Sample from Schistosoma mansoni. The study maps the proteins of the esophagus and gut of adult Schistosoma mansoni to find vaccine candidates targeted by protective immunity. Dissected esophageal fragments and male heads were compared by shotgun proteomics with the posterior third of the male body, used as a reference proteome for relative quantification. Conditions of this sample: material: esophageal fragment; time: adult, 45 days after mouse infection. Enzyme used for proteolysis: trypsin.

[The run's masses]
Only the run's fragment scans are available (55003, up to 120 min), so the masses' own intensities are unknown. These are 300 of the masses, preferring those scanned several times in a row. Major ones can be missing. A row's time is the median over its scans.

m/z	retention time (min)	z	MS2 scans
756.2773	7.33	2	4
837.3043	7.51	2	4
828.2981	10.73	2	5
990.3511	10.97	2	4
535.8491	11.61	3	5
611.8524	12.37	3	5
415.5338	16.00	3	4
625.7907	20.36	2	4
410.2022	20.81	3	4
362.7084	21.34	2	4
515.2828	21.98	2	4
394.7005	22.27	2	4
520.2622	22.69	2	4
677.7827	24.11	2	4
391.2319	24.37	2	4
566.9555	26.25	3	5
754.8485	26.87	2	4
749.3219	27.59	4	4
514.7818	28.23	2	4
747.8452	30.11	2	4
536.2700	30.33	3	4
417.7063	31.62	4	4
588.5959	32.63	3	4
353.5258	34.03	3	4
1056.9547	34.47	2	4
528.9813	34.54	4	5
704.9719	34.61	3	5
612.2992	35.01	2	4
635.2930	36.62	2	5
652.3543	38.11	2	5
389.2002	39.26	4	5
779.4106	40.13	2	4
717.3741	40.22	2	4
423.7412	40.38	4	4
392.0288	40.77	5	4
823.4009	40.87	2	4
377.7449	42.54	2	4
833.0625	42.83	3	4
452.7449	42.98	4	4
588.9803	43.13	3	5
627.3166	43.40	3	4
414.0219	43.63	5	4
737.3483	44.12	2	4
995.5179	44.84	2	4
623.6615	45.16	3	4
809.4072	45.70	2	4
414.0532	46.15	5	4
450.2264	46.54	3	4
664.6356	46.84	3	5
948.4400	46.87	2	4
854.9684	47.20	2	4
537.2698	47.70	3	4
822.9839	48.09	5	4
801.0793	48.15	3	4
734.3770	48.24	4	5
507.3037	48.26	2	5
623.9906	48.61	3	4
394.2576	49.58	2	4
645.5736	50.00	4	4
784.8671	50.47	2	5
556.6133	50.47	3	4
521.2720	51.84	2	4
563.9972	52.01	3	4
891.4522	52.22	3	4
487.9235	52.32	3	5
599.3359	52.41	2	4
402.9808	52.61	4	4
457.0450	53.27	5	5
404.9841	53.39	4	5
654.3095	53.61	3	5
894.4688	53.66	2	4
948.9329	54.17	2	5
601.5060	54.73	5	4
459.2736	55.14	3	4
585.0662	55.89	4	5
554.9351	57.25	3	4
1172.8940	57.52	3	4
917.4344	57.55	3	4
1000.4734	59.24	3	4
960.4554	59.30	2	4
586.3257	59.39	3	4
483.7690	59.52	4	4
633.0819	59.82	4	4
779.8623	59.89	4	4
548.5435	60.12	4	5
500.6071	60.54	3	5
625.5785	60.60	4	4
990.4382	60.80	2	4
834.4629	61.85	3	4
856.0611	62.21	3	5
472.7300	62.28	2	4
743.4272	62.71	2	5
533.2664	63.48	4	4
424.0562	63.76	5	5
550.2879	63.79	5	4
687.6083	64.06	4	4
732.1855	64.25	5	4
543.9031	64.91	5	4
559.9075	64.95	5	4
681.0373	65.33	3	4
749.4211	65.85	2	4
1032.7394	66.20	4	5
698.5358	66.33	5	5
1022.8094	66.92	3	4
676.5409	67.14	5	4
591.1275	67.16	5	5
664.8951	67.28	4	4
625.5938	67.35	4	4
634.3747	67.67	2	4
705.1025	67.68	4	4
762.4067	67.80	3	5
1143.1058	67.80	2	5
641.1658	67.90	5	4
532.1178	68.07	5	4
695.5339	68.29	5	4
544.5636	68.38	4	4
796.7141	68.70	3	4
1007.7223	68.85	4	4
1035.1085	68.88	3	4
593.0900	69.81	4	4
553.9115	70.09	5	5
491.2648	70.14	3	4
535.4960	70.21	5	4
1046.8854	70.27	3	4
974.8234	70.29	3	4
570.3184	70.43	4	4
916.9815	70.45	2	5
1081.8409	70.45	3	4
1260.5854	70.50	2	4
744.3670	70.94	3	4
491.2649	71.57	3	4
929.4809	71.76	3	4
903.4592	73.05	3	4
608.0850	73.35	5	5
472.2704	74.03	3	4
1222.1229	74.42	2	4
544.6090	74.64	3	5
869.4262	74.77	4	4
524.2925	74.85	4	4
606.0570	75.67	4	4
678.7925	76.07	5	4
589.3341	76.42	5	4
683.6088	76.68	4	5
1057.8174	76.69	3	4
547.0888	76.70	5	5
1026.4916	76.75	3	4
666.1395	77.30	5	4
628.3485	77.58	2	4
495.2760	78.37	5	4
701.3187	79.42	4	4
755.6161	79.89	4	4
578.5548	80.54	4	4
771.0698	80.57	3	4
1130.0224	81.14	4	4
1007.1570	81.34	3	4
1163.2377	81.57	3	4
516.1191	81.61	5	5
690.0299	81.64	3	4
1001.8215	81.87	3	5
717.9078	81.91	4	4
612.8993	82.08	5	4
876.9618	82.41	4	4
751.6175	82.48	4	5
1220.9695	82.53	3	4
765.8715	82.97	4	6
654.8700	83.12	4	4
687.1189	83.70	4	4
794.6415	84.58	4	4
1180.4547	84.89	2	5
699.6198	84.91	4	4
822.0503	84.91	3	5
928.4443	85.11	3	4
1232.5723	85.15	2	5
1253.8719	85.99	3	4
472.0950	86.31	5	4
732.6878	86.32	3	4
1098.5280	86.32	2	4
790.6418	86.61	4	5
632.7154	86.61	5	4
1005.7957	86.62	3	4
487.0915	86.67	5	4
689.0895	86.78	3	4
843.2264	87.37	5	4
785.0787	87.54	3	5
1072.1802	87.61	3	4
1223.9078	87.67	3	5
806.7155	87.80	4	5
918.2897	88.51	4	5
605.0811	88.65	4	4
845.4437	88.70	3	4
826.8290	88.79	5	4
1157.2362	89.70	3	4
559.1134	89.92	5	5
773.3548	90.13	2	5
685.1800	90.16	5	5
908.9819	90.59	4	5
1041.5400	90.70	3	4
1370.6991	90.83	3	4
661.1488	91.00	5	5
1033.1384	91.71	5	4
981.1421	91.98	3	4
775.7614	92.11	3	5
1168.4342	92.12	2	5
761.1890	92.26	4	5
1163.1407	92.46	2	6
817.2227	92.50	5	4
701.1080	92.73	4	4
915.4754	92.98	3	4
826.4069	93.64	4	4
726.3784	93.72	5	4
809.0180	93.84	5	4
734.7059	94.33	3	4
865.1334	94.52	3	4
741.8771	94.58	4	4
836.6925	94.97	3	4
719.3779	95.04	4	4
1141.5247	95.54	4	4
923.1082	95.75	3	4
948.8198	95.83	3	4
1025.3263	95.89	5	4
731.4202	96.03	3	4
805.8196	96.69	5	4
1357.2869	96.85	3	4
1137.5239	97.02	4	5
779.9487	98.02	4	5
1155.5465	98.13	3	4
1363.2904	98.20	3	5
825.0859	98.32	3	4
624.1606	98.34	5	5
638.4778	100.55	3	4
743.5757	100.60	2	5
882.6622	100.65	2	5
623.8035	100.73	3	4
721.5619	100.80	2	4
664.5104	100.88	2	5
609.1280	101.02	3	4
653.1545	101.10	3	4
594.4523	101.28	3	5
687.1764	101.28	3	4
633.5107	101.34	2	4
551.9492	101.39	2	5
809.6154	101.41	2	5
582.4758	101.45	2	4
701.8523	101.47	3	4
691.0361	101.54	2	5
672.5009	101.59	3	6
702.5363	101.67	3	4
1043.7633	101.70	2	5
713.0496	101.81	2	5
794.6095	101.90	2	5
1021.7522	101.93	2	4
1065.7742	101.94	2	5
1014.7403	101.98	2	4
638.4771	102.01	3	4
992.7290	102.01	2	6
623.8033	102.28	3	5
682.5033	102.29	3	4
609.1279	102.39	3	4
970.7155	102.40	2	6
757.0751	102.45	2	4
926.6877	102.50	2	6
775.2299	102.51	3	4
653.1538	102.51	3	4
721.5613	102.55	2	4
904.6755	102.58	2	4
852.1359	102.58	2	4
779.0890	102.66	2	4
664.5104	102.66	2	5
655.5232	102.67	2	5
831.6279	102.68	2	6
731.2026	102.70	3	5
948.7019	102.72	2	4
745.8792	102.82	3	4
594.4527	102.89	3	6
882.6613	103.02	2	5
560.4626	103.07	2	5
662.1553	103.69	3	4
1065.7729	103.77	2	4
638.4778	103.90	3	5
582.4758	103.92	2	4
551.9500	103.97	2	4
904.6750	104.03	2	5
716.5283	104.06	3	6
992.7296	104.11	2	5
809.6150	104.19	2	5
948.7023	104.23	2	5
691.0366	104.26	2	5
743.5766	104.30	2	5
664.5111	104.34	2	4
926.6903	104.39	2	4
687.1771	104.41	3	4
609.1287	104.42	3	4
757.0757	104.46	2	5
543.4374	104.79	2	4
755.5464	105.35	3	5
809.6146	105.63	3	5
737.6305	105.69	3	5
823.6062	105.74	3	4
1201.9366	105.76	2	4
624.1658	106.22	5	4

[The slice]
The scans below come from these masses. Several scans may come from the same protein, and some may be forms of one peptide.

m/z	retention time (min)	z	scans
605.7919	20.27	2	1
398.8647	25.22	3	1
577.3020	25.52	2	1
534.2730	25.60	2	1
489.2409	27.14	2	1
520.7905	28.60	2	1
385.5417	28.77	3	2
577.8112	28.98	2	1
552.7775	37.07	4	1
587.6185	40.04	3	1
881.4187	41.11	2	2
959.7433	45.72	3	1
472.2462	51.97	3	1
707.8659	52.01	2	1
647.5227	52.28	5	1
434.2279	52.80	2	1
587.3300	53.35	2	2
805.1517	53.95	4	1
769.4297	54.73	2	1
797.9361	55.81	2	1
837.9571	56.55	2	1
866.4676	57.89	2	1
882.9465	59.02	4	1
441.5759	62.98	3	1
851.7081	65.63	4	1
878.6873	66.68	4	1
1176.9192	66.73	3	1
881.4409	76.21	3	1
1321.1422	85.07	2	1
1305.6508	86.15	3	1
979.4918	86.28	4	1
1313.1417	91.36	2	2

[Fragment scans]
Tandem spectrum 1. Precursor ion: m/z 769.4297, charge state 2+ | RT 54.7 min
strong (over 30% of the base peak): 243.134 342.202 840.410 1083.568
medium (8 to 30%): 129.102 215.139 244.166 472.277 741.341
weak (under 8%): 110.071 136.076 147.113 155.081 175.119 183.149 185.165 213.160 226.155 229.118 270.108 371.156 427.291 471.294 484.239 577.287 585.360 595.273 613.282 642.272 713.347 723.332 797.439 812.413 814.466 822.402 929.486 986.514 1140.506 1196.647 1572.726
Best match: LEVLPGDTLEQVPK
Confidence: confident, 99%
Next best: none close
Fragment annotation: b2+ (243.134), y10+ (1083.568), b3+ (342.202), a2+ (215.139), y2+ (244.166), y1-H2O+ (129.102), y9+ (986.514), int PGDTLE (613.282), int VL-CO (185.165), int PGD (270.108), y7+ (814.466), int PGDTL (484.239), y7-NH3+ (797.439), y1+ (147.113), int EV (229.118), y11+ (1196.647), int PG (155.081), int PGDT (371.156), y2-H2O+ (226.155), int VL (213.160), y4+ (471.294), y8+ (929.486)

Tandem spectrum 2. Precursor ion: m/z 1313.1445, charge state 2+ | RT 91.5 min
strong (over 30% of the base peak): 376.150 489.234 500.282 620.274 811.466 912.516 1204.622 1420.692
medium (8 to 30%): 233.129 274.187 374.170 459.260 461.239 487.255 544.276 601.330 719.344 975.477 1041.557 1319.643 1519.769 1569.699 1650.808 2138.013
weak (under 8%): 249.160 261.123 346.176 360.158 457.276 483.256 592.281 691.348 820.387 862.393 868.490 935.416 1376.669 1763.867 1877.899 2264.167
Best match: [Gln->pyro-Glu]-QVYIPYDLMVTDYETPITPEVR
Confidence: confident, 99%
Next best: none close
Fragment annotation: y7+ (811.466), int PYD (376.150), y12+ (1420.692), y4+ (500.282), int IPYD (489.234), y10+ (1204.622), int PYDLM (620.274), y8+ (912.516), y2+ (274.187), y9+ (1041.557), y11+ (1319.643), y13+ (1519.769), y5+ (601.330), y14+ (1650.808), int PYDLMV (719.344), a4+ (459.260), b3+ (374.170), b4+ (487.255), int PY-CO (233.129), b8+ (975.477), y4-NH3+ (483.256), b7+ (862.393), int PY (261.123), int DLM (360.158), a3+ (346.176)

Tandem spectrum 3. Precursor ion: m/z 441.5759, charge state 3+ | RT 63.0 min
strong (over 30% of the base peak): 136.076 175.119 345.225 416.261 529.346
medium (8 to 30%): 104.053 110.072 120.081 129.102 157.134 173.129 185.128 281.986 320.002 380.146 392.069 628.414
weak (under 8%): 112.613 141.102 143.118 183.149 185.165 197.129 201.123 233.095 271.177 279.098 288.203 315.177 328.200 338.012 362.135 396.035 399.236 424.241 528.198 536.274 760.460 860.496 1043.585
Best match: ALYDTMVIAGLR
Confidence: confident, 99%
Next best: none close
Fragment annotation: y4+ (416.261), y5+ (529.346), y3+ (345.225), imm(Y) (136.076), y1+ (175.119), a2+ (157.134), y6+ (628.414), b2+ (185.128), int YDT (380.146), imm(M) (104.053), int YDT-H2O (362.135), y2+ (288.203), y8+ (860.496), y4-NH3+ (399.236), int TM (233.095), int YD (279.098), y3-NH3+ (328.200), y2-NH3+ (271.177)

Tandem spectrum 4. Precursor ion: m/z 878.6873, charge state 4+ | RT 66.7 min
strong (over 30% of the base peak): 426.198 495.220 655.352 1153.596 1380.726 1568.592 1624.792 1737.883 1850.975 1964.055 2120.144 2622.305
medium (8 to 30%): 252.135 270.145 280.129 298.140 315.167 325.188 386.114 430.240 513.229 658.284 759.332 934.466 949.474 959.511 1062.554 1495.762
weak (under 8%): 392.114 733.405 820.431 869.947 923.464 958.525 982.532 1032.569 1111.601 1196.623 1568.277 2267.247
Best match: [Gln->pyro-Glu]-QSVQSYTIDDGNTGVLIIEDARPSSNLPQPSAR
Confidence: fairly confident, 90%
Next best: none close
Fragment annotation: y18+ (1964.055), y17+ (1850.975), y16+ (1737.883), y13+ (1380.726), y6+ (655.352), y20+ (2120.144), y25+ (2622.305), y15+ (1624.792), y11+ (1153.596), b4+ (426.198), b5-H2O+ (495.220), b7-H2O+ (759.332), b5+ (513.229), b3+ (298.140), y14+ (1495.762), b3-H2O+ (280.129), b6-H2O+ (658.284), int SVQ (315.167), y4+ (430.240), a3+ (270.145), int NLP (325.188), y23++ (1196.623), y18++ (982.532)

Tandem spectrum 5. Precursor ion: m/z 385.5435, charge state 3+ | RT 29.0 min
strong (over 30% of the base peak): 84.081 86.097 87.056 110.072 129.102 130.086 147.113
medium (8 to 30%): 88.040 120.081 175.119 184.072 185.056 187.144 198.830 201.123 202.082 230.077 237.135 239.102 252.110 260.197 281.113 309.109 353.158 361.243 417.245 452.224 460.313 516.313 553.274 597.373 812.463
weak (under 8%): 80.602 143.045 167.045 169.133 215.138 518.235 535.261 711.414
Best match: NDLTNHVTIK
Confidence: confident, 99%
Next best: none close
Fragment annotation: imm(L/I) (86.097), imm(H) (110.072), imm(K-NH3) (84.081), y1+ (147.113), y1-H2O+ (129.102), a1+ (87.056), y1-NH3+ (130.086), y5+ (597.373), y3+ (361.243), imm(D) (88.040), y4+ (460.313), int VT (201.123), y7+ (812.463), int TNH (353.158), int TNHV (452.224), y2+ (260.197), int LT-CO (187.144), int HV (237.135), b2+ (230.077), int NH (252.110), a2+ (202.082), int LT (215.138), y6+ (711.414)

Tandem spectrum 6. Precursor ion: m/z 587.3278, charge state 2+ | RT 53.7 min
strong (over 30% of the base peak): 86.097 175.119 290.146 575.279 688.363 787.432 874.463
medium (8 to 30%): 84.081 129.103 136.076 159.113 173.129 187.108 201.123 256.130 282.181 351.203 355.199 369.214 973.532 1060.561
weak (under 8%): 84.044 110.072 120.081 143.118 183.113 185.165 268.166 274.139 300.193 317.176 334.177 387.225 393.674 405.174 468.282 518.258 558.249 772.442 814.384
Best match: LSVSVIGLDDR
Confidence: confident, 99%
Next best: none close
Fragment annotation: y8+ (874.463), y6+ (688.363), y5+ (575.279), imm(L/I) (86.097), y2+ (290.146), y1+ (175.119), y7+ (787.432), y9+ (973.532), b2+ (201.123), y10+ (1060.561), b4-H2O+ (369.214), b3-H2O+ (282.181), int SV (187.108), int SV-CO (159.113), a2+ (173.129), int SVS-H2O (256.130), b2-H2O+ (183.113), y4+ (518.258), y3+ (405.174), y5-NH3+ (558.249), b4+ (387.225), b3+ (300.193), b5-H2O+ (468.282), int SVS (274.139)

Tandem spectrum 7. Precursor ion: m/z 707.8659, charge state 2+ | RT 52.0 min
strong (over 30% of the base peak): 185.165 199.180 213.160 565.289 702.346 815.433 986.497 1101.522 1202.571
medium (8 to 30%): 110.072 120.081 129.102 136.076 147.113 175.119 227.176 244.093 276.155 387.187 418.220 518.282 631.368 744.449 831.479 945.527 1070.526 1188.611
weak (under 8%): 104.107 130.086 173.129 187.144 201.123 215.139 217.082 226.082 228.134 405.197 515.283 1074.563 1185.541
Best match: VLTDGNLHFGWR
Confidence: confident, 99%
Next best: none close
Fragment annotation: y10+ (1202.571), a2+ (185.165), y8+ (986.497), y5+ (702.346), y4+ (565.289), y9+ (1101.522), y6+ (815.433), b2+ (213.160), y3+ (418.220), imm(H) (110.072), y1+ (175.119), int LTDG (387.187), imm(F) (120.081), int LT (215.139), int LT-CO (187.144), int NL (228.134), int TD (217.082), y10-NH3+ (1185.541)

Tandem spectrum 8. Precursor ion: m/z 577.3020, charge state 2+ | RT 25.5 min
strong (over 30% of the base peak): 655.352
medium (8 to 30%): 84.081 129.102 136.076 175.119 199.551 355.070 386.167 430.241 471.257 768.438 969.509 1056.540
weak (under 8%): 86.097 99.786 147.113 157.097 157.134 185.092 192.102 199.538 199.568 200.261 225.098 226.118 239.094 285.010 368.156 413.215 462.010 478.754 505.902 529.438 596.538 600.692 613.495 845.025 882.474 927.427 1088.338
Best match: PSSNLPQPSAR
Confidence: confident, 99%
Next best: none close
Fragment annotation: y6+ (655.352), y4+ (430.241), y10+ (1056.540), y9+ (969.509), b4+ (386.167), y1+ (175.119), y7+ (768.438), a2+ (157.097), b4-H2O+ (368.156), b2+ (185.092), y8+ (882.474), int PQ (226.118), imm(L/I) (86.097), y4-NH3+ (413.215)

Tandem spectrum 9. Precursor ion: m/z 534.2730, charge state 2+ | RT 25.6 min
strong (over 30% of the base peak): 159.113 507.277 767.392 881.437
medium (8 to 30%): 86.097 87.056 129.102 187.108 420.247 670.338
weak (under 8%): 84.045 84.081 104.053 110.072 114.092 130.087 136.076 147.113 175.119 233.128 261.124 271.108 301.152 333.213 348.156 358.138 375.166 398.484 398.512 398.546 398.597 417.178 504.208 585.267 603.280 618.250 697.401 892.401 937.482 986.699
Best match: SVNPYSSSVK
Confidence: confident, 99%
Next best: none close
Fragment annotation: a2+ (159.113), y7+ (767.392), y5+ (507.277), y8+ (881.437), b2+ (187.108), imm(N) (87.056), y6+ (670.338), y1-H2O+ (129.102), y4+ (420.247), imm(Y) (136.076), y1+ (147.113), imm(K-NH3) (84.081), y1-NH3+ (130.087), int PY-CO (233.128), b3+ (301.152), y3+ (333.213), int NPY (375.166), int PY (261.124), int PYS (348.156)

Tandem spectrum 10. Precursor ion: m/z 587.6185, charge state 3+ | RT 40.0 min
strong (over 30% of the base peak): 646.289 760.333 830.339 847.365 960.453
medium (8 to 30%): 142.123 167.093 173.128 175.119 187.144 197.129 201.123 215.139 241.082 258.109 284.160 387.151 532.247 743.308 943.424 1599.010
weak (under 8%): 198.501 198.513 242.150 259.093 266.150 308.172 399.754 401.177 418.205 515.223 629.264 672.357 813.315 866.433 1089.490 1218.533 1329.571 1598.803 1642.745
Best match: ITSIQEELSNNNNER
Confidence: confident, 99%
Next best: none close
Fragment annotation: y7+ (847.365), y6+ (760.333), y7-NH3+ (830.339), y5+ (646.289), y8+ (960.453), y4+ (532.247), y1+ (175.119), b3-H2O+ (284.160), a2+ (187.144), int SI-CO (173.128), y8-NH3+ (943.424), y6-NH3+ (743.308), b2+ (215.139), int EE-H2O (241.082), int QEE (387.151), int SI (201.123), int QE (258.109), b2-H2O+ (197.129), y9+ (1089.490), int EE (259.093), y3-NH3+ (401.177), y11-NH3+ (1329.571), y3+ (418.205), y5-NH3+ (629.264), b6+ (672.357), int IQ (242.150), y4-NH3+ (515.223), y10+ (1218.533)

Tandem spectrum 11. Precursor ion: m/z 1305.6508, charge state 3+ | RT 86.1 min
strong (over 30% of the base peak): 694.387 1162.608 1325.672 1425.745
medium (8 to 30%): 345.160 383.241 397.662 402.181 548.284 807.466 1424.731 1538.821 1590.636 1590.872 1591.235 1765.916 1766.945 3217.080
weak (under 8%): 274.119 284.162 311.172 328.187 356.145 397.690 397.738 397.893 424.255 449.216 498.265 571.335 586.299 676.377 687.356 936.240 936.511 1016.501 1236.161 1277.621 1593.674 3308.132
Best match: IQC[Carbamidomethyl]LATSYNDGVTYYSTLVDLIVYPEEIPVDHVK
Confidence: fairly confident, 90%
Next best: none close
Fragment annotation: y10+ (1162.608), y11+ (1325.672), y6+ (694.387), b3+ (402.181), y12+ (1424.731), int C[Carbamidomethyl]LA (345.160), y3+ (383.241), y7+ (807.466), int PVDHV (548.284), y15+ (1765.916), y8+ (936.511), int C[Carbamidomethyl]L (274.119), int PEE (356.145), b6+ (687.356), int PVDH (449.216), y6-H2O+ (676.377), b5+ (586.299), y4+ (498.265), int LVD (328.187)

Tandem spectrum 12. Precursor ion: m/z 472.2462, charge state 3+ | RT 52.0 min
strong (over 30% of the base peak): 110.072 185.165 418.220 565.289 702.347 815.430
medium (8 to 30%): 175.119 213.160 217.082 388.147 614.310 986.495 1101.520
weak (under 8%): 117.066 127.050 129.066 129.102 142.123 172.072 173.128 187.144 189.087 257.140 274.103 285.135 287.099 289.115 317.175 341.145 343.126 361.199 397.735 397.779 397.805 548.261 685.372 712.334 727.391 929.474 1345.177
The same neutral mass as scan 7, in a different charge state and at about the same time. Recurring here: that scan's b2+, y1+, y3+, y4+, y5+, y6+, y8+ and y9+.
Best match: VLTDGNLHFGWR
Confidence: confident, 99%
Next best: none close
Fragment annotation: y4+ (565.289), y5+ (702.347), a2+ (185.165), y3+ (418.220), imm(H) (110.072), y6+ (815.430), y8+ (986.495), y1+ (175.119), b2+ (213.160), y9+ (1101.520), int TD (217.082), int TDGN (388.147), int DGN (287.099), int TD-CO (189.087), int GN (172.072), int HF (285.135), int TDG (274.103), y4-NH3+ (548.261), y7+ (929.474), int HF-CO (257.140), y2+ (361.199)

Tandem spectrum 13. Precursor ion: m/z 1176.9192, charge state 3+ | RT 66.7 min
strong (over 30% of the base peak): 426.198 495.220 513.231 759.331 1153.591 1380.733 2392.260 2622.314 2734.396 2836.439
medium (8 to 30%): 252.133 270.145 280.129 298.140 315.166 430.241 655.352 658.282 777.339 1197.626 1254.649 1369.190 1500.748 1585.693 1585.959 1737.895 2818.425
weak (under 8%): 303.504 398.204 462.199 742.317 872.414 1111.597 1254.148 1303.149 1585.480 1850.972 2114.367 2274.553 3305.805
Relative to scan 4, the neutral mass is about 17.02 Da heavier. Recurring here: scan 4's y4+, y6+, y11+, y13+, y16+, y17+ and y25+.
Best match: QSVQSYTIDDGNTGVLIIEDARPSSNLPQPSAR
Confidence: fairly confident, 90%
Next best: none close
Fragment annotation: y27+ (2836.439), y25+ (2622.314), y13+ (1380.733), y23+ (2392.260), b4-NH3+ (426.198), b5-NH3+ (513.231), y11+ (1153.591), b3-NH3+ (298.140), b3+ (315.166), y6+ (655.352), y4+ (430.241), b7-NH3+ (777.339), y27-H2O+ (2818.425), y16+ (1737.895), y17+ (1850.972), y25-NH3++ (1303.149), y24++ (1254.148)

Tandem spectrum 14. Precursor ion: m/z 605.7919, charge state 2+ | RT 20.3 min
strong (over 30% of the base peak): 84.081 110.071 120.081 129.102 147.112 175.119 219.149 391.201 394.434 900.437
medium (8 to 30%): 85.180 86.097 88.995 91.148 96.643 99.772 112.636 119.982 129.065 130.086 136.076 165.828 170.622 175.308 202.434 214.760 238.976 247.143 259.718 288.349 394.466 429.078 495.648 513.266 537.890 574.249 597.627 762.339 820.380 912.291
Best match: VFGSDKGEPM[Oxidation]K
Confidence: fairly confident, 90%
Next best: none close
Fragment annotation: y9-CH4SO+ (900.437), imm(K-NH3) (84.081), y1-H2O+ (129.102), imm(F) (120.081), y1+ (147.112), a2+ (219.149), b4+ (391.201), b8+ (820.380), y1-NH3+ (130.086), y5-CH4SO+ (513.266), b2+ (247.143)

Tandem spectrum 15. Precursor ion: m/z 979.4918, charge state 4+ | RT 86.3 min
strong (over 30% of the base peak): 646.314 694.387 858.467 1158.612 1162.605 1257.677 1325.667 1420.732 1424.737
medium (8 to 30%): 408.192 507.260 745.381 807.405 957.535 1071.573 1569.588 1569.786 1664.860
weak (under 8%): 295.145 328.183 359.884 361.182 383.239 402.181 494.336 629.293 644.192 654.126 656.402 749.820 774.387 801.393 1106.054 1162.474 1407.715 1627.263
Same neutral mass as scan 11, in a different charge state and at about the same time. Recurring here: that scan's b3+, y3+, y6+, y10+, y11+ and y12+.
Best match: IQC[Carbamidomethyl]LATSYNDGVTYYSTLVDLIVYPEEIPVDHVK
Confidence: tentative, 60%
Next best: none close
Fragment annotation: y10+ (1162.605), y11+ (1325.667), y12+ (1424.737), y6+ (694.387), y3+ (383.239), b7+ (774.387), y12-NH3+ (1407.715), b3+ (402.181), int LVD (328.183)
Probable co-eluting peptide: FFPFYVSNVLVGLDEGR (2+), giving b2+ (295.145), y3+ (361.182), y6+ (646.314), y7+ (745.381), b6+ (801.393), y8+ (858.467), y9+ (957.535), y10+ (1071.573), y11+ (1158.612), y12+ (1257.677), y13+ (1420.732), y15+ (1664.860)

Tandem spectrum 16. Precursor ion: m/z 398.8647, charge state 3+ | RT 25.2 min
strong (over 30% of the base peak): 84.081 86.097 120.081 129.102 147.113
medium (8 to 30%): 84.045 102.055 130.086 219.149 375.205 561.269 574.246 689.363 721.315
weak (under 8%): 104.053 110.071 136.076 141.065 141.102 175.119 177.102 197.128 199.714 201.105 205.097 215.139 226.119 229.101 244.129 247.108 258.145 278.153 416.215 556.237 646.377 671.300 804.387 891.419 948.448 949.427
Best match: VFGSDKGEPMK
Confidence: confident, 99%
Next best: none close
Fragment annotation: imm(F) (120.081), y1-H2O+ (129.102), imm(K-NH3) (84.081), y1+ (147.113), y1-NH3+ (130.086), y3+ (375.205), a2+ (219.149), y5+ (561.269), imm(E) (102.055), imm(E-H2O) (84.045), y6+ (689.363), y8+ (891.419), y9+ (948.448), y7+ (804.387), y2+ (278.153), int FG (205.097), int PM (229.101), int DK (244.129), int FG-CO (177.102), imm(M) (104.053), int PM-CO (201.105)

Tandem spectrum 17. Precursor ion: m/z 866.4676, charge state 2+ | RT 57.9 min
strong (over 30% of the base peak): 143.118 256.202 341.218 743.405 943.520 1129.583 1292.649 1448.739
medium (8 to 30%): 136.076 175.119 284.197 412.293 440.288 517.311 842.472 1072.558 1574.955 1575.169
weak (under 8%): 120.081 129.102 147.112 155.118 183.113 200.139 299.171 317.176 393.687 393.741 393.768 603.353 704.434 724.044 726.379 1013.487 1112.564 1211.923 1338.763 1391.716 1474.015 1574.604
Best match: [Carbamidomethyl]-LLGVYGETVPEAGLTR
Confidence: leaning, 70%
Next best: none close
Fragment annotation: y12+ (1292.649), b3+ (341.218), y11+ (1129.583), a2+ (256.202), y14+ (1448.739), a1+ (143.118), y7+ (743.405), y9+ (943.520), b2+ (284.197), imm(Y) (136.076), b4+ (440.288), y1+ (175.119), y5+ (517.311), y8+ (842.472), a4+ (412.293), y10+ (1072.558), y13+ (1391.716), y7-NH3+ (726.379), y11-NH3+ (1112.564), b5+ (603.353)

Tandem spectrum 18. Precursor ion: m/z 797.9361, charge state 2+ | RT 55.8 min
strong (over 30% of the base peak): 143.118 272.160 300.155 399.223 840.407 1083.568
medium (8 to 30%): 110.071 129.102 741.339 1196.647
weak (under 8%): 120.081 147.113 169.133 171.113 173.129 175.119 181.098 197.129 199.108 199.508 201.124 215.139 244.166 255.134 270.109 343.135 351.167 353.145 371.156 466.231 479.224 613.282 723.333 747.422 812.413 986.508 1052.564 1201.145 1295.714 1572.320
Relative to scan 1, the neutral mass is about 57.01 Da heavier. Recurring here: that scan's y1+, y2+, y9+, y10+ and y11+. Moved by the same mass: that scan's b2+ to 300.155, b3+ to 399.223.
Best match: [Carbamidomethyl]-LEVLPGDTLEQVPK
Confidence: fairly confident, 90%
Next best: none close
Fragment annotation: b2+ (300.155), b3+ (399.223), a1+ (143.118), y10+ (1083.568), a2+ (272.160), y11+ (1196.647), y1-H2O+ (129.102), int TL (215.139), y2+ (244.166), y1+ (147.113), y12+ (1295.714), int PGD (270.109), int PGDTLE (613.282), int VP (197.129), int PGDT (371.156), int VP-CO (169.133), b1+ (171.113), y9+ (986.508)

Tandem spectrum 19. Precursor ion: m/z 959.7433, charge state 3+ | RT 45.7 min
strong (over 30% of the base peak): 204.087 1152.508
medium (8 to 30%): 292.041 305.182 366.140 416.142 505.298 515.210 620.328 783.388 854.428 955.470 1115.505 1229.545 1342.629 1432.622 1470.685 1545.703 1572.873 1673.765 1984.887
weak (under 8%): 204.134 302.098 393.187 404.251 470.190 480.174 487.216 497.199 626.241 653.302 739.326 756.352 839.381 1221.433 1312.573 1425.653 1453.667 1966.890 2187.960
Best match: DGENVQLN[Glycan:HexNAc2Hex3]C[Carbamidomethyl]TAYDTVTGK
Confidence: fairly confident, 90%
Next best: none close
Fragment annotation: HexNAc (204.087), y11+ (1229.545), Y0+ (1984.887), y7+ (783.388), b5+ (515.210), y3+ (305.182), y12+ (1342.629), y10+ (1115.505), y9+ (955.470), y13+ (1470.685), y8+ (854.428), y5+ (505.298), y6+ (620.328), b4+ (416.142), HexHexNAc (366.140), b7+ (756.352), y2+ (204.134), y4+ (404.251), b6-NH3+ (626.241), b3+ (302.098), a5+ (487.216), y13-NH3+ (1453.667), b7-NH3+ (739.326), Y1+ (2187.960), b5-H2O+ (497.199)

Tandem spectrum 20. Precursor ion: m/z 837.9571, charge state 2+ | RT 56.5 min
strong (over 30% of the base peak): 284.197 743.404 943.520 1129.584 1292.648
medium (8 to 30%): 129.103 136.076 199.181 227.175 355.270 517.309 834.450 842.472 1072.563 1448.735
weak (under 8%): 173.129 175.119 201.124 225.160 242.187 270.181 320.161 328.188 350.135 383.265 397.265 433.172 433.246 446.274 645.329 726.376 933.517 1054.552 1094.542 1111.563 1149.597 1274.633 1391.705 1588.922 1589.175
Best match: LLGVYGETVPEAGLTR
Confidence: confident, 99%
Next best: none close
Fragment annotation: y12+ (1292.648), y7+ (743.404), y11+ (1129.584), b3+ (284.197), y9+ (943.520), b2+ (227.175), a2+ (199.181), y14+ (1448.735), a4+ (355.270), y8+ (842.472), imm(Y) (136.076), y10+ (1072.563), y5+ (517.309), y12-H2O+ (1274.633), y7-NH3+ (726.376), int GVY (320.161), y1+ (175.119), b4+ (383.265), int LGV (270.181), y10-H2O+ (1054.552), int TV (201.124), y4+ (446.274), int YGE (350.135), y13+ (1391.705), int LGVY (433.246), int TV-CO (173.129)

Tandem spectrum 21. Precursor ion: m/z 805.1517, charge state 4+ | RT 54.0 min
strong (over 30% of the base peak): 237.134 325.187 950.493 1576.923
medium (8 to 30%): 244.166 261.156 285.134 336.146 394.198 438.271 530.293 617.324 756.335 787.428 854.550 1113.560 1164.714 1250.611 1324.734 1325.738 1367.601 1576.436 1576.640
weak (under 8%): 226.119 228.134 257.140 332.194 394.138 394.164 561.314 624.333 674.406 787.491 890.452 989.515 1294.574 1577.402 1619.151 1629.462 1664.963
Best match: VHPNLIADQIEMNHNQLHYYGLSPTANK
Confidence: fairly confident, 90%
Next best: none close
Fragment annotation: b2+ (237.134), int PNL (325.187), y9+ (950.493), y5+ (530.293), y8+ (787.428), y6+ (617.324), y2+ (261.156), y11+ (1250.611), int PNLI (438.271), y10+ (1113.560), y3+ (332.194), b5+ (561.314), y5-NH3++ (257.140), b6+ (674.406), int PNLIAD (624.333), int NL (228.134)

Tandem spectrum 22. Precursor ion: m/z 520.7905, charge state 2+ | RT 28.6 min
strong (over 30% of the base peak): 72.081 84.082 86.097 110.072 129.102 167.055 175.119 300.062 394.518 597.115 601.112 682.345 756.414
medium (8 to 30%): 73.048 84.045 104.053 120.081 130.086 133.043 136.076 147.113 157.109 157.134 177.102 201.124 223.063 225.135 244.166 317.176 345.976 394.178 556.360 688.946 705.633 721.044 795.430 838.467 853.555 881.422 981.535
Best match: RQPNWIAR
Confidence: confident, 99%
Next best: none close
Fragment annotation: imm(L/I) (86.097), y1+ (175.119), y6+ (756.414), b5+ (682.345), imm(Q-NH3) (84.045), y1-H2O+ (157.109), b6+ (795.430)

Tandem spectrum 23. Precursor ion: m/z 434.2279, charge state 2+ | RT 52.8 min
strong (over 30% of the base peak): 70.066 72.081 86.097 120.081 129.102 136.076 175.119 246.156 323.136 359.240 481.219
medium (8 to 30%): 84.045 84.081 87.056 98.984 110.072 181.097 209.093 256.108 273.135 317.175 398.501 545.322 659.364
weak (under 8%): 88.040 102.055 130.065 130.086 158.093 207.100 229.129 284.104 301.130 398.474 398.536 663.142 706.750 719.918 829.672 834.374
Best match: [Gln->pyro-Glu]-QPNWIAR
Confidence: confident, 99%
Next best: none close
Fragment annotation: y2+ (246.156), y3+ (359.240), imm(L/I) (86.097), imm(P) (70.066), y1+ (175.119), b3+ (323.136), a2+ (181.097), b2+ (209.093), imm(N) (87.056), y4+ (545.322), a1+ (84.045), int NW-CO (273.135), y5+ (659.364), int NW (301.130), y2-NH3+ (229.129), y1-NH3+ (158.093)

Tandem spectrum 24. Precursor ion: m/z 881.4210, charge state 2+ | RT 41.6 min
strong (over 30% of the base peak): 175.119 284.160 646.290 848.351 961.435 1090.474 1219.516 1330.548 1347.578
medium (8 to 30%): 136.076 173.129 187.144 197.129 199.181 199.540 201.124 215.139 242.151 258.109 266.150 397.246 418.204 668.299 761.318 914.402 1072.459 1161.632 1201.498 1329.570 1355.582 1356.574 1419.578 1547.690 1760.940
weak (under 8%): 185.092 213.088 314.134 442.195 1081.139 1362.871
Against scan 10, the neutral mass is about 0.99 Da heavier. Recurring here: scan 10's b2+, y1+, y3+ and y5+. Moved by the same mass: that scan's y6+ to 761.318, y7+ to 848.351, y8+ to 961.435, y9+ to 1090.474, y10+ to 1219.516.
Best match: ITSIQEELSN[Deamidated]NNNER
Confidence: fairly confident, 95%
Next best: none close
Fragment annotation: y10+ (1219.516), y7+ (848.351), y8+ (961.435), y9+ (1090.474), y11+ (1347.578), b3-H2O+ (284.160), y11-NH3+ (1330.548), y5+ (646.290), y1+ (175.119), int SI-CO (173.129), y13+ (1547.690), y6+ (761.318), b2-H2O+ (197.129), b2+ (215.139), int SI (201.124), int QE (258.109), b4-H2O+ (397.246), y10-H2O+ (1201.498), y11-H2O+ (1329.570), int IQ (242.151), a2+ (187.144), y9-H2O+ (1072.459), y3+ (418.204)

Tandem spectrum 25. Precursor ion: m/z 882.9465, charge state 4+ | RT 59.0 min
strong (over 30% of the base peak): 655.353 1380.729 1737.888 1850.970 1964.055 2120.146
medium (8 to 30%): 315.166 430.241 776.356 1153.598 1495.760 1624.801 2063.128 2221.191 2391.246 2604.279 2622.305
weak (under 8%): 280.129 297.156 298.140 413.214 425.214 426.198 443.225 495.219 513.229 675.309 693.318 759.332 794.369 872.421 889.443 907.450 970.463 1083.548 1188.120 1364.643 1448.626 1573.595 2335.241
Same neutral mass as scan 13, at another charge, but 8 min earlier. Shared peaks include scan 13's b3+, y4+, y6+, y11+, y13+, y16+, y17+ and y25+.
Best match: QSVQSYTIDDGNTGVLIIEDARPSSNLPQPSAR
Confidence: confident, 99%
Next best: none close
Fragment annotation: y18+ (1964.055), y16+ (1737.888), y17+ (1850.970), y13+ (1380.729), y20+ (2120.146), y6+ (655.353), y15+ (1624.801), y11+ (1153.598), y21+ (2221.191), y14+ (1495.760), y19+ (2063.128), y25+ (2622.305), y4+ (430.241), b3+ (315.166), y25-H2O+ (2604.279), b7-H2O+ (776.356), b4-NH3+ (426.198), b8-H2O+ (889.443), b4+ (443.225), b6+ (693.318), b6-H2O+ (675.309), b3-H2O+ (297.156), b7+ (794.369), b14-H2O+ (1448.626), y22+ (2335.241), y4-NH3+ (413.214), b8+ (907.450), b4-H2O+ (425.214), b5-NH3+ (513.229), b3-NH3+ (298.140), y23-NH3++ (1188.120)

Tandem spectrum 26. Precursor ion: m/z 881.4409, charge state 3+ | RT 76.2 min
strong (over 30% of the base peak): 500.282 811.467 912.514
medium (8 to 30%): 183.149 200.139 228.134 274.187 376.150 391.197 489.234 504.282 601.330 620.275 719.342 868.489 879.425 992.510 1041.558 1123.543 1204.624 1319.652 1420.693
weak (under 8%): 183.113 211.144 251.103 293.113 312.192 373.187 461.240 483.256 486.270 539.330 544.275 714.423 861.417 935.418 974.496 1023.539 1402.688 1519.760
Relative to scan 2, the neutral mass is about 17.03 Da heavier. Shared peaks include scan 2's y4+, y7+, y8+, y9+, y10+, y11+, y12+ and y13+. Shifted by that mass: that scan's b3+ to 391.197, b4+ to 504.282, b7+ to 879.425, b8+ to 992.510.
Best match: QVYIPYDLMVTDYETPITPEVR
Confidence: confident, 99%
Next best: none close
Fragment annotation: y7+ (811.467), y8+ (912.514), y4+ (500.282), int PYD (376.150), y9+ (1041.558), y12+ (1420.693), b5+ (601.330), b3+ (391.197), y10+ (1204.624), y2+ (274.187), b7+ (879.425), b8+ (992.510), int IPYD (489.234), y11+ (1319.652), b2+ (228.134), int PYDLM (620.275), a2+ (200.139), int IP-CO (183.149), int PYDLMV (719.342), b4+ (504.282), b9+ (1123.543), y12-H2O+ (1402.688), b7-H2O+ (861.417), y9-H2O+ (1023.539), int YE (293.113), b3-H2O+ (373.187), b8-H2O+ (974.496), b4-H2O+ (486.270), y4-NH3+ (483.256), y13+ (1519.760), int IP (211.144), int TPI (312.192)

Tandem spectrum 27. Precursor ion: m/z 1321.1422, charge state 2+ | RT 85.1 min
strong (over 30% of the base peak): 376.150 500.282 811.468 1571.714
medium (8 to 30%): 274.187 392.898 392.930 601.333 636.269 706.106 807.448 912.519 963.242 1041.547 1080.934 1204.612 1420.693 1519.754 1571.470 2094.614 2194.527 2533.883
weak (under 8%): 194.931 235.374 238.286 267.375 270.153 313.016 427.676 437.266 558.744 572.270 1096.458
Relative to scan 2, this peptide measures about 16.00 Da heavier. Recurring here: that scan's y4+, y5+, y7+, y8+, y9+, y10+, y12+ and y13+.
Best match: [Gln->pyro-Glu]-QVYIPYDLM[Oxidation]VTDYETPITPEVR
Confidence: fairly confident, 90%
Next best: none close
Fragment annotation: y7+ (811.468), y4+ (500.282), int PYD (376.150), y12+ (1420.693), y5+ (601.333), y2+ (274.187), y13+ (1519.754), y8+ (912.519), y10+ (1204.612), y9+ (1041.547), int PYDLM[Oxidation] (636.269)

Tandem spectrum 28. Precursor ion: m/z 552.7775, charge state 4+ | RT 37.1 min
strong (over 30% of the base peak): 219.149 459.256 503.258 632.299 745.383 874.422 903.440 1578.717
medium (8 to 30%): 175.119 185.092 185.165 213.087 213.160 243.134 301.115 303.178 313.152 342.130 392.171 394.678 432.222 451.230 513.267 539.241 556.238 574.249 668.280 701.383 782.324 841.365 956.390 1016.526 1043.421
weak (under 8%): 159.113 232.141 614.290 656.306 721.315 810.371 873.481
Best match: VFGSDKGEPM[Oxidation]KISDIEPGGTK
Confidence: tentative, 60%
Next best: none close
Fragment annotation: y5+ (459.256), y9+ (903.440), a2+ (219.149), y10+ (1016.526), y7+ (701.383), int PGGT (313.152)

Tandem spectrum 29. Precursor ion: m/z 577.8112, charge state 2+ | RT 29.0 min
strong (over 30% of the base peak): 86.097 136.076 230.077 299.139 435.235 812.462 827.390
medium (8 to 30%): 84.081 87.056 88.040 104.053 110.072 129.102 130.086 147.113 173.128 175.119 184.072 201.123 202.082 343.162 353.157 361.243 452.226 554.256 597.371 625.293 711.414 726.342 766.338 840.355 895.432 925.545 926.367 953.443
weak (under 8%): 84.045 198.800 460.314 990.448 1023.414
The same neutral mass as scan 5, in a different charge state and at about the same time. Recurring here: that scan's b2+, y1+, y3+, y4+, y5+, y6+ and y7+.
Best match: NDLTNHVTIK
Confidence: confident, 99%
Next best: none close
Fragment annotation: imm(L/I) (86.097), b2+ (230.077), y7+ (812.462), y1+ (147.113), y1-H2O+ (129.102), imm(K-NH3) (84.081), y1-NH3+ (130.086), imm(H) (110.072), y3+ (361.243), a2+ (202.082), a1+ (87.056), int TNH (353.157), imm(D) (88.040), y8+ (925.545), y6+ (711.414), b3+ (343.162), b8+ (895.432), int TNHV (452.226), y5+ (597.371), y4+ (460.314)

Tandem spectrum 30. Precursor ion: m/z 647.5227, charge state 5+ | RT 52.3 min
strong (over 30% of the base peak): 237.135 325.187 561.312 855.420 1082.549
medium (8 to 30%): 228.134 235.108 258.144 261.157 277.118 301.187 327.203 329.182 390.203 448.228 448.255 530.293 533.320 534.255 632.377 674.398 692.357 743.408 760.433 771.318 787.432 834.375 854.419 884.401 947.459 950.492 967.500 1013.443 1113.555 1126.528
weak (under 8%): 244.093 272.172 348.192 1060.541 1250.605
Compared with scan 21, the neutral mass is about 16.00 Da heavier. Recurring here: scan 21's b5+, b6+, y2+, y5+, y8+, y9+, y10+ and y11+.
Best match: VHPNLIADQIEM[Oxidation]NHNQLHYYGLSPTANK
Confidence: fairly confident, 90%
Next best: none close
Fragment annotation: b5+ (561.312), int PNL (325.187), b2+ (237.135), y9+ (950.492), y5+ (530.293), y10+ (1113.555), a5+ (533.320), b6+ (674.398), y2+ (261.157), b4+ (448.228), int GLS (258.144), y8+ (787.432), y11+ (1250.605)
Probable co-eluting peptide: TLTAGSHC[Carbamidomethyl]EHDGKPYC[Carbamidomethyl]QIPC[Carbamidomethyl]YQALFGPK (5+), giving y3+ (301.187), y4+ (448.255), y6+ (632.377), y7+ (760.433)

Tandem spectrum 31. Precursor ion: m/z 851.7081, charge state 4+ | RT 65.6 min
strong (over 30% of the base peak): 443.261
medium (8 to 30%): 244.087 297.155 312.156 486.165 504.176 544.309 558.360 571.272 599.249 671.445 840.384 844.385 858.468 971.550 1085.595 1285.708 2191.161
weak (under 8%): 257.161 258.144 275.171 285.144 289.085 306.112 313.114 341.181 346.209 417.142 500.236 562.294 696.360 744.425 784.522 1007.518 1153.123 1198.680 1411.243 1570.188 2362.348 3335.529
Best match: LDGTPVDTTSLIGVGDSRLEVNENHLILQGLK
Confidence: tentative, 60%
Next best: none close
Fragment annotation: y20+ (2191.161), y5+ (558.360), y6+ (671.445), y26++ (1411.243), a3+ (258.144), y7+ (784.522)

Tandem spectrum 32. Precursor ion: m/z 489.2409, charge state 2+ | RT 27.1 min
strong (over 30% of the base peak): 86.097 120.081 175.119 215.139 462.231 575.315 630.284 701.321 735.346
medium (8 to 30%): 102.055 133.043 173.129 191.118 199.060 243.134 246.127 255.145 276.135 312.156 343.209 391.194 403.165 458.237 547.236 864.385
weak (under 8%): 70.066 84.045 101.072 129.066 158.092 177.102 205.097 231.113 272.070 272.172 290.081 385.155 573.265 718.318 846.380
Best match: LEC[Carbamidomethyl]IATDR
Confidence: confident, 99%
Next best: none close
Fragment annotation: imm(L/I) (86.097), y6+ (735.346), y4+ (462.231), a2+ (215.139), y5+ (575.315), y1+ (175.119), imm(C(cam)) (133.043), b2+ (243.134), y7+ (864.385), y3+ (391.194), b3+ (403.165), imm(E) (102.055), int EC[Carbamidomethyl]-H2O (272.070), imm(E-H2O) (84.045), y7-H2O+ (846.380), b3-H2O+ (385.155), y1-NH3+ (158.092), y6-NH3+ (718.318), int EC[Carbamidomethyl] (290.081)

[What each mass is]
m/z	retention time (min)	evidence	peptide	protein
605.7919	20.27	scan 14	VFGSDKGEPM[Oxidation]K	Basement membrane-specific heparan sulfate proteoglycan core protein (A0A5K4F322)
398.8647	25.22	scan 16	VFGSDKGEPMK	Basement membrane-specific heparan sulfate proteoglycan core protein (A0A5K4F322)
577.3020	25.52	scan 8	PSSNLPQPSAR	Basement membrane-specific heparan sulfate proteoglycan core protein (A0A5K4F322)
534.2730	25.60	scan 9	SVNPYSSSVK	Basement membrane-specific heparan sulfate proteoglycan core protein (A0A5K4F322)
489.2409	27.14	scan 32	LEC[Carbamidomethyl]IATDR	Basement membrane-specific heparan sulfate proteoglycan core protein (A0A5K4F322)
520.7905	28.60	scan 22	RQPNWIAR	Basement membrane-specific heparan sulfate proteoglycan core protein (A0A5K4F322)
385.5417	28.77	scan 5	NDLTNHVTIK	Basement membrane-specific heparan sulfate proteoglycan core protein (A0A5K4F322)
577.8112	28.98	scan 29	NDLTNHVTIK	Basement membrane-specific heparan sulfate proteoglycan core protein (A0A5K4F322)
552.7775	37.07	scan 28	VFGSDKGEPM[Oxidation]KISDIEPGGTK (uncertain)	Basement membrane-specific heparan sulfate proteoglycan core protein (A0A5K4F322), if the peptide is right
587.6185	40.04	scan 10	ITSIQEELSNNNNER	Basement membrane-specific heparan sulfate proteoglycan core protein (A0A5K4F322)
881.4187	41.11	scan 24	ITSIQEELSN[Deamidated]NNNER	Basement membrane-specific heparan sulfate proteoglycan core protein (A0A5K4F322)
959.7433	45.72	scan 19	DGENVQLN[Glycan:HexNAc2Hex3]C[Carbamidomethyl]TAYDTVTGK	Basement membrane-specific heparan sulfate proteoglycan core protein (A0A5K4F322)
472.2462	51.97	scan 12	VLTDGNLHFGWR	Basement membrane-specific heparan sulfate proteoglycan core protein (A0A5K4F322)
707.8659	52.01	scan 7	VLTDGNLHFGWR	Basement membrane-specific heparan sulfate proteoglycan core protein (A0A5K4F322)
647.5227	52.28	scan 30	VHPNLIADQIEM[Oxidation]NHNQLHYYGLSPTANK	Basement membrane-specific heparan sulfate proteoglycan core protein (A0A5K4F322)
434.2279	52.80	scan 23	[Gln->pyro-Glu]-QPNWIAR	Basement membrane-specific heparan sulfate proteoglycan core protein (A0A5K4F322)
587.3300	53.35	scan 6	LSVSVIGLDDR	Basement membrane-specific heparan sulfate proteoglycan core protein (A0A5K4F322)
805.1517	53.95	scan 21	VHPNLIADQIEMNHNQLHYYGLSPTANK	Basement membrane-specific heparan sulfate proteoglycan core protein (A0A5K4F322)
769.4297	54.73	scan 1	LEVLPGDTLEQVPK	Basement membrane-specific heparan sulfate proteoglycan core protein (A0A5K4F322)
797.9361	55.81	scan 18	[Carbamidomethyl]-LEVLPGDTLEQVPK	Basement membrane-specific heparan sulfate proteoglycan core protein (A0A5K4F322)
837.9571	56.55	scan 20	LLGVYGETVPEAGLTR	Basement membrane-specific heparan sulfate proteoglycan core protein (A0A5K4F322)
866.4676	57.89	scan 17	[Carbamidomethyl]-LLGVYGETVPEAGLTR (uncertain)	Basement membrane-specific heparan sulfate proteoglycan core protein (A0A5K4F322), if the peptide is right
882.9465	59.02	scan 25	QSVQSYTIDDGNTGVLIIEDARPSSNLPQPSAR	Basement membrane-specific heparan sulfate proteoglycan core protein (A0A5K4F322)
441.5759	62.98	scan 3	ALYDTMVIAGLR	Basement membrane-specific heparan sulfate proteoglycan core protein (A0A5K4F322)
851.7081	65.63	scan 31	LDGTPVDTTSLIGVGDSRLEVNENHLILQGLK (uncertain)	Basement membrane-specific heparan sulfate proteoglycan core protein (A0A5K4F322), if the peptide is right
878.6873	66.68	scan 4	[Gln->pyro-Glu]-QSVQSYTIDDGNTGVLIIEDARPSSNLPQPSAR	Basement membrane-specific heparan sulfate proteoglycan core protein (A0A5K4F322)
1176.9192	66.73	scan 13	QSVQSYTIDDGNTGVLIIEDARPSSNLPQPSAR	Basement membrane-specific heparan sulfate proteoglycan core protein (A0A5K4F322)
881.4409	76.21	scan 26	QVYIPYDLMVTDYETPITPEVR	Basement membrane-specific heparan sulfate proteoglycan core protein (A0A5K4F322)
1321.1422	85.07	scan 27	[Gln->pyro-Glu]-QVYIPYDLM[Oxidation]VTDYETPITPEVR	Basement membrane-specific heparan sulfate proteoglycan core protein (A0A5K4F322)
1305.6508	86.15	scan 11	IQC[Carbamidomethyl]LATSYNDGVTYYSTLVDLIVYPEEIPVDHVK	Basement membrane-specific heparan sulfate proteoglycan core protein (A0A5K4F322)
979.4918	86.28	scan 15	IQC[Carbamidomethyl]LATSYNDGVTYYSTLVDLIVYPEEIPVDHVK (uncertain)	Basement membrane-specific heparan sulfate proteoglycan core protein (A0A5K4F322), if the peptide is right
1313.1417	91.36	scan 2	[Gln->pyro-Glu]-QVYIPYDLMVTDYETPITPEVR	Basement membrane-specific heparan sulfate proteoglycan core protein (A0A5K4F322)

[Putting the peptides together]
- Scans 1, 2, 3, 4, 5, 6, 7, 8, 9, 10, 11, 12, 13, 14, 16, 18, 19, 20, 21, 22, 23, 24, 25, 26, 27, 29, 30 and 32: 18 peptides of Basement membrane-specific heparan sulfate proteoglycan core protein (A0A5K4F322). These scans cover residues 2510-2524, 2541-2560, 2581-2594, 2670-2701, 2862-2889, 2912-2922, 2950-3072, 3083-3093 and 3106-3113 of its 6807 residues. Scans 15, 17, 28 and 31 may belong here too.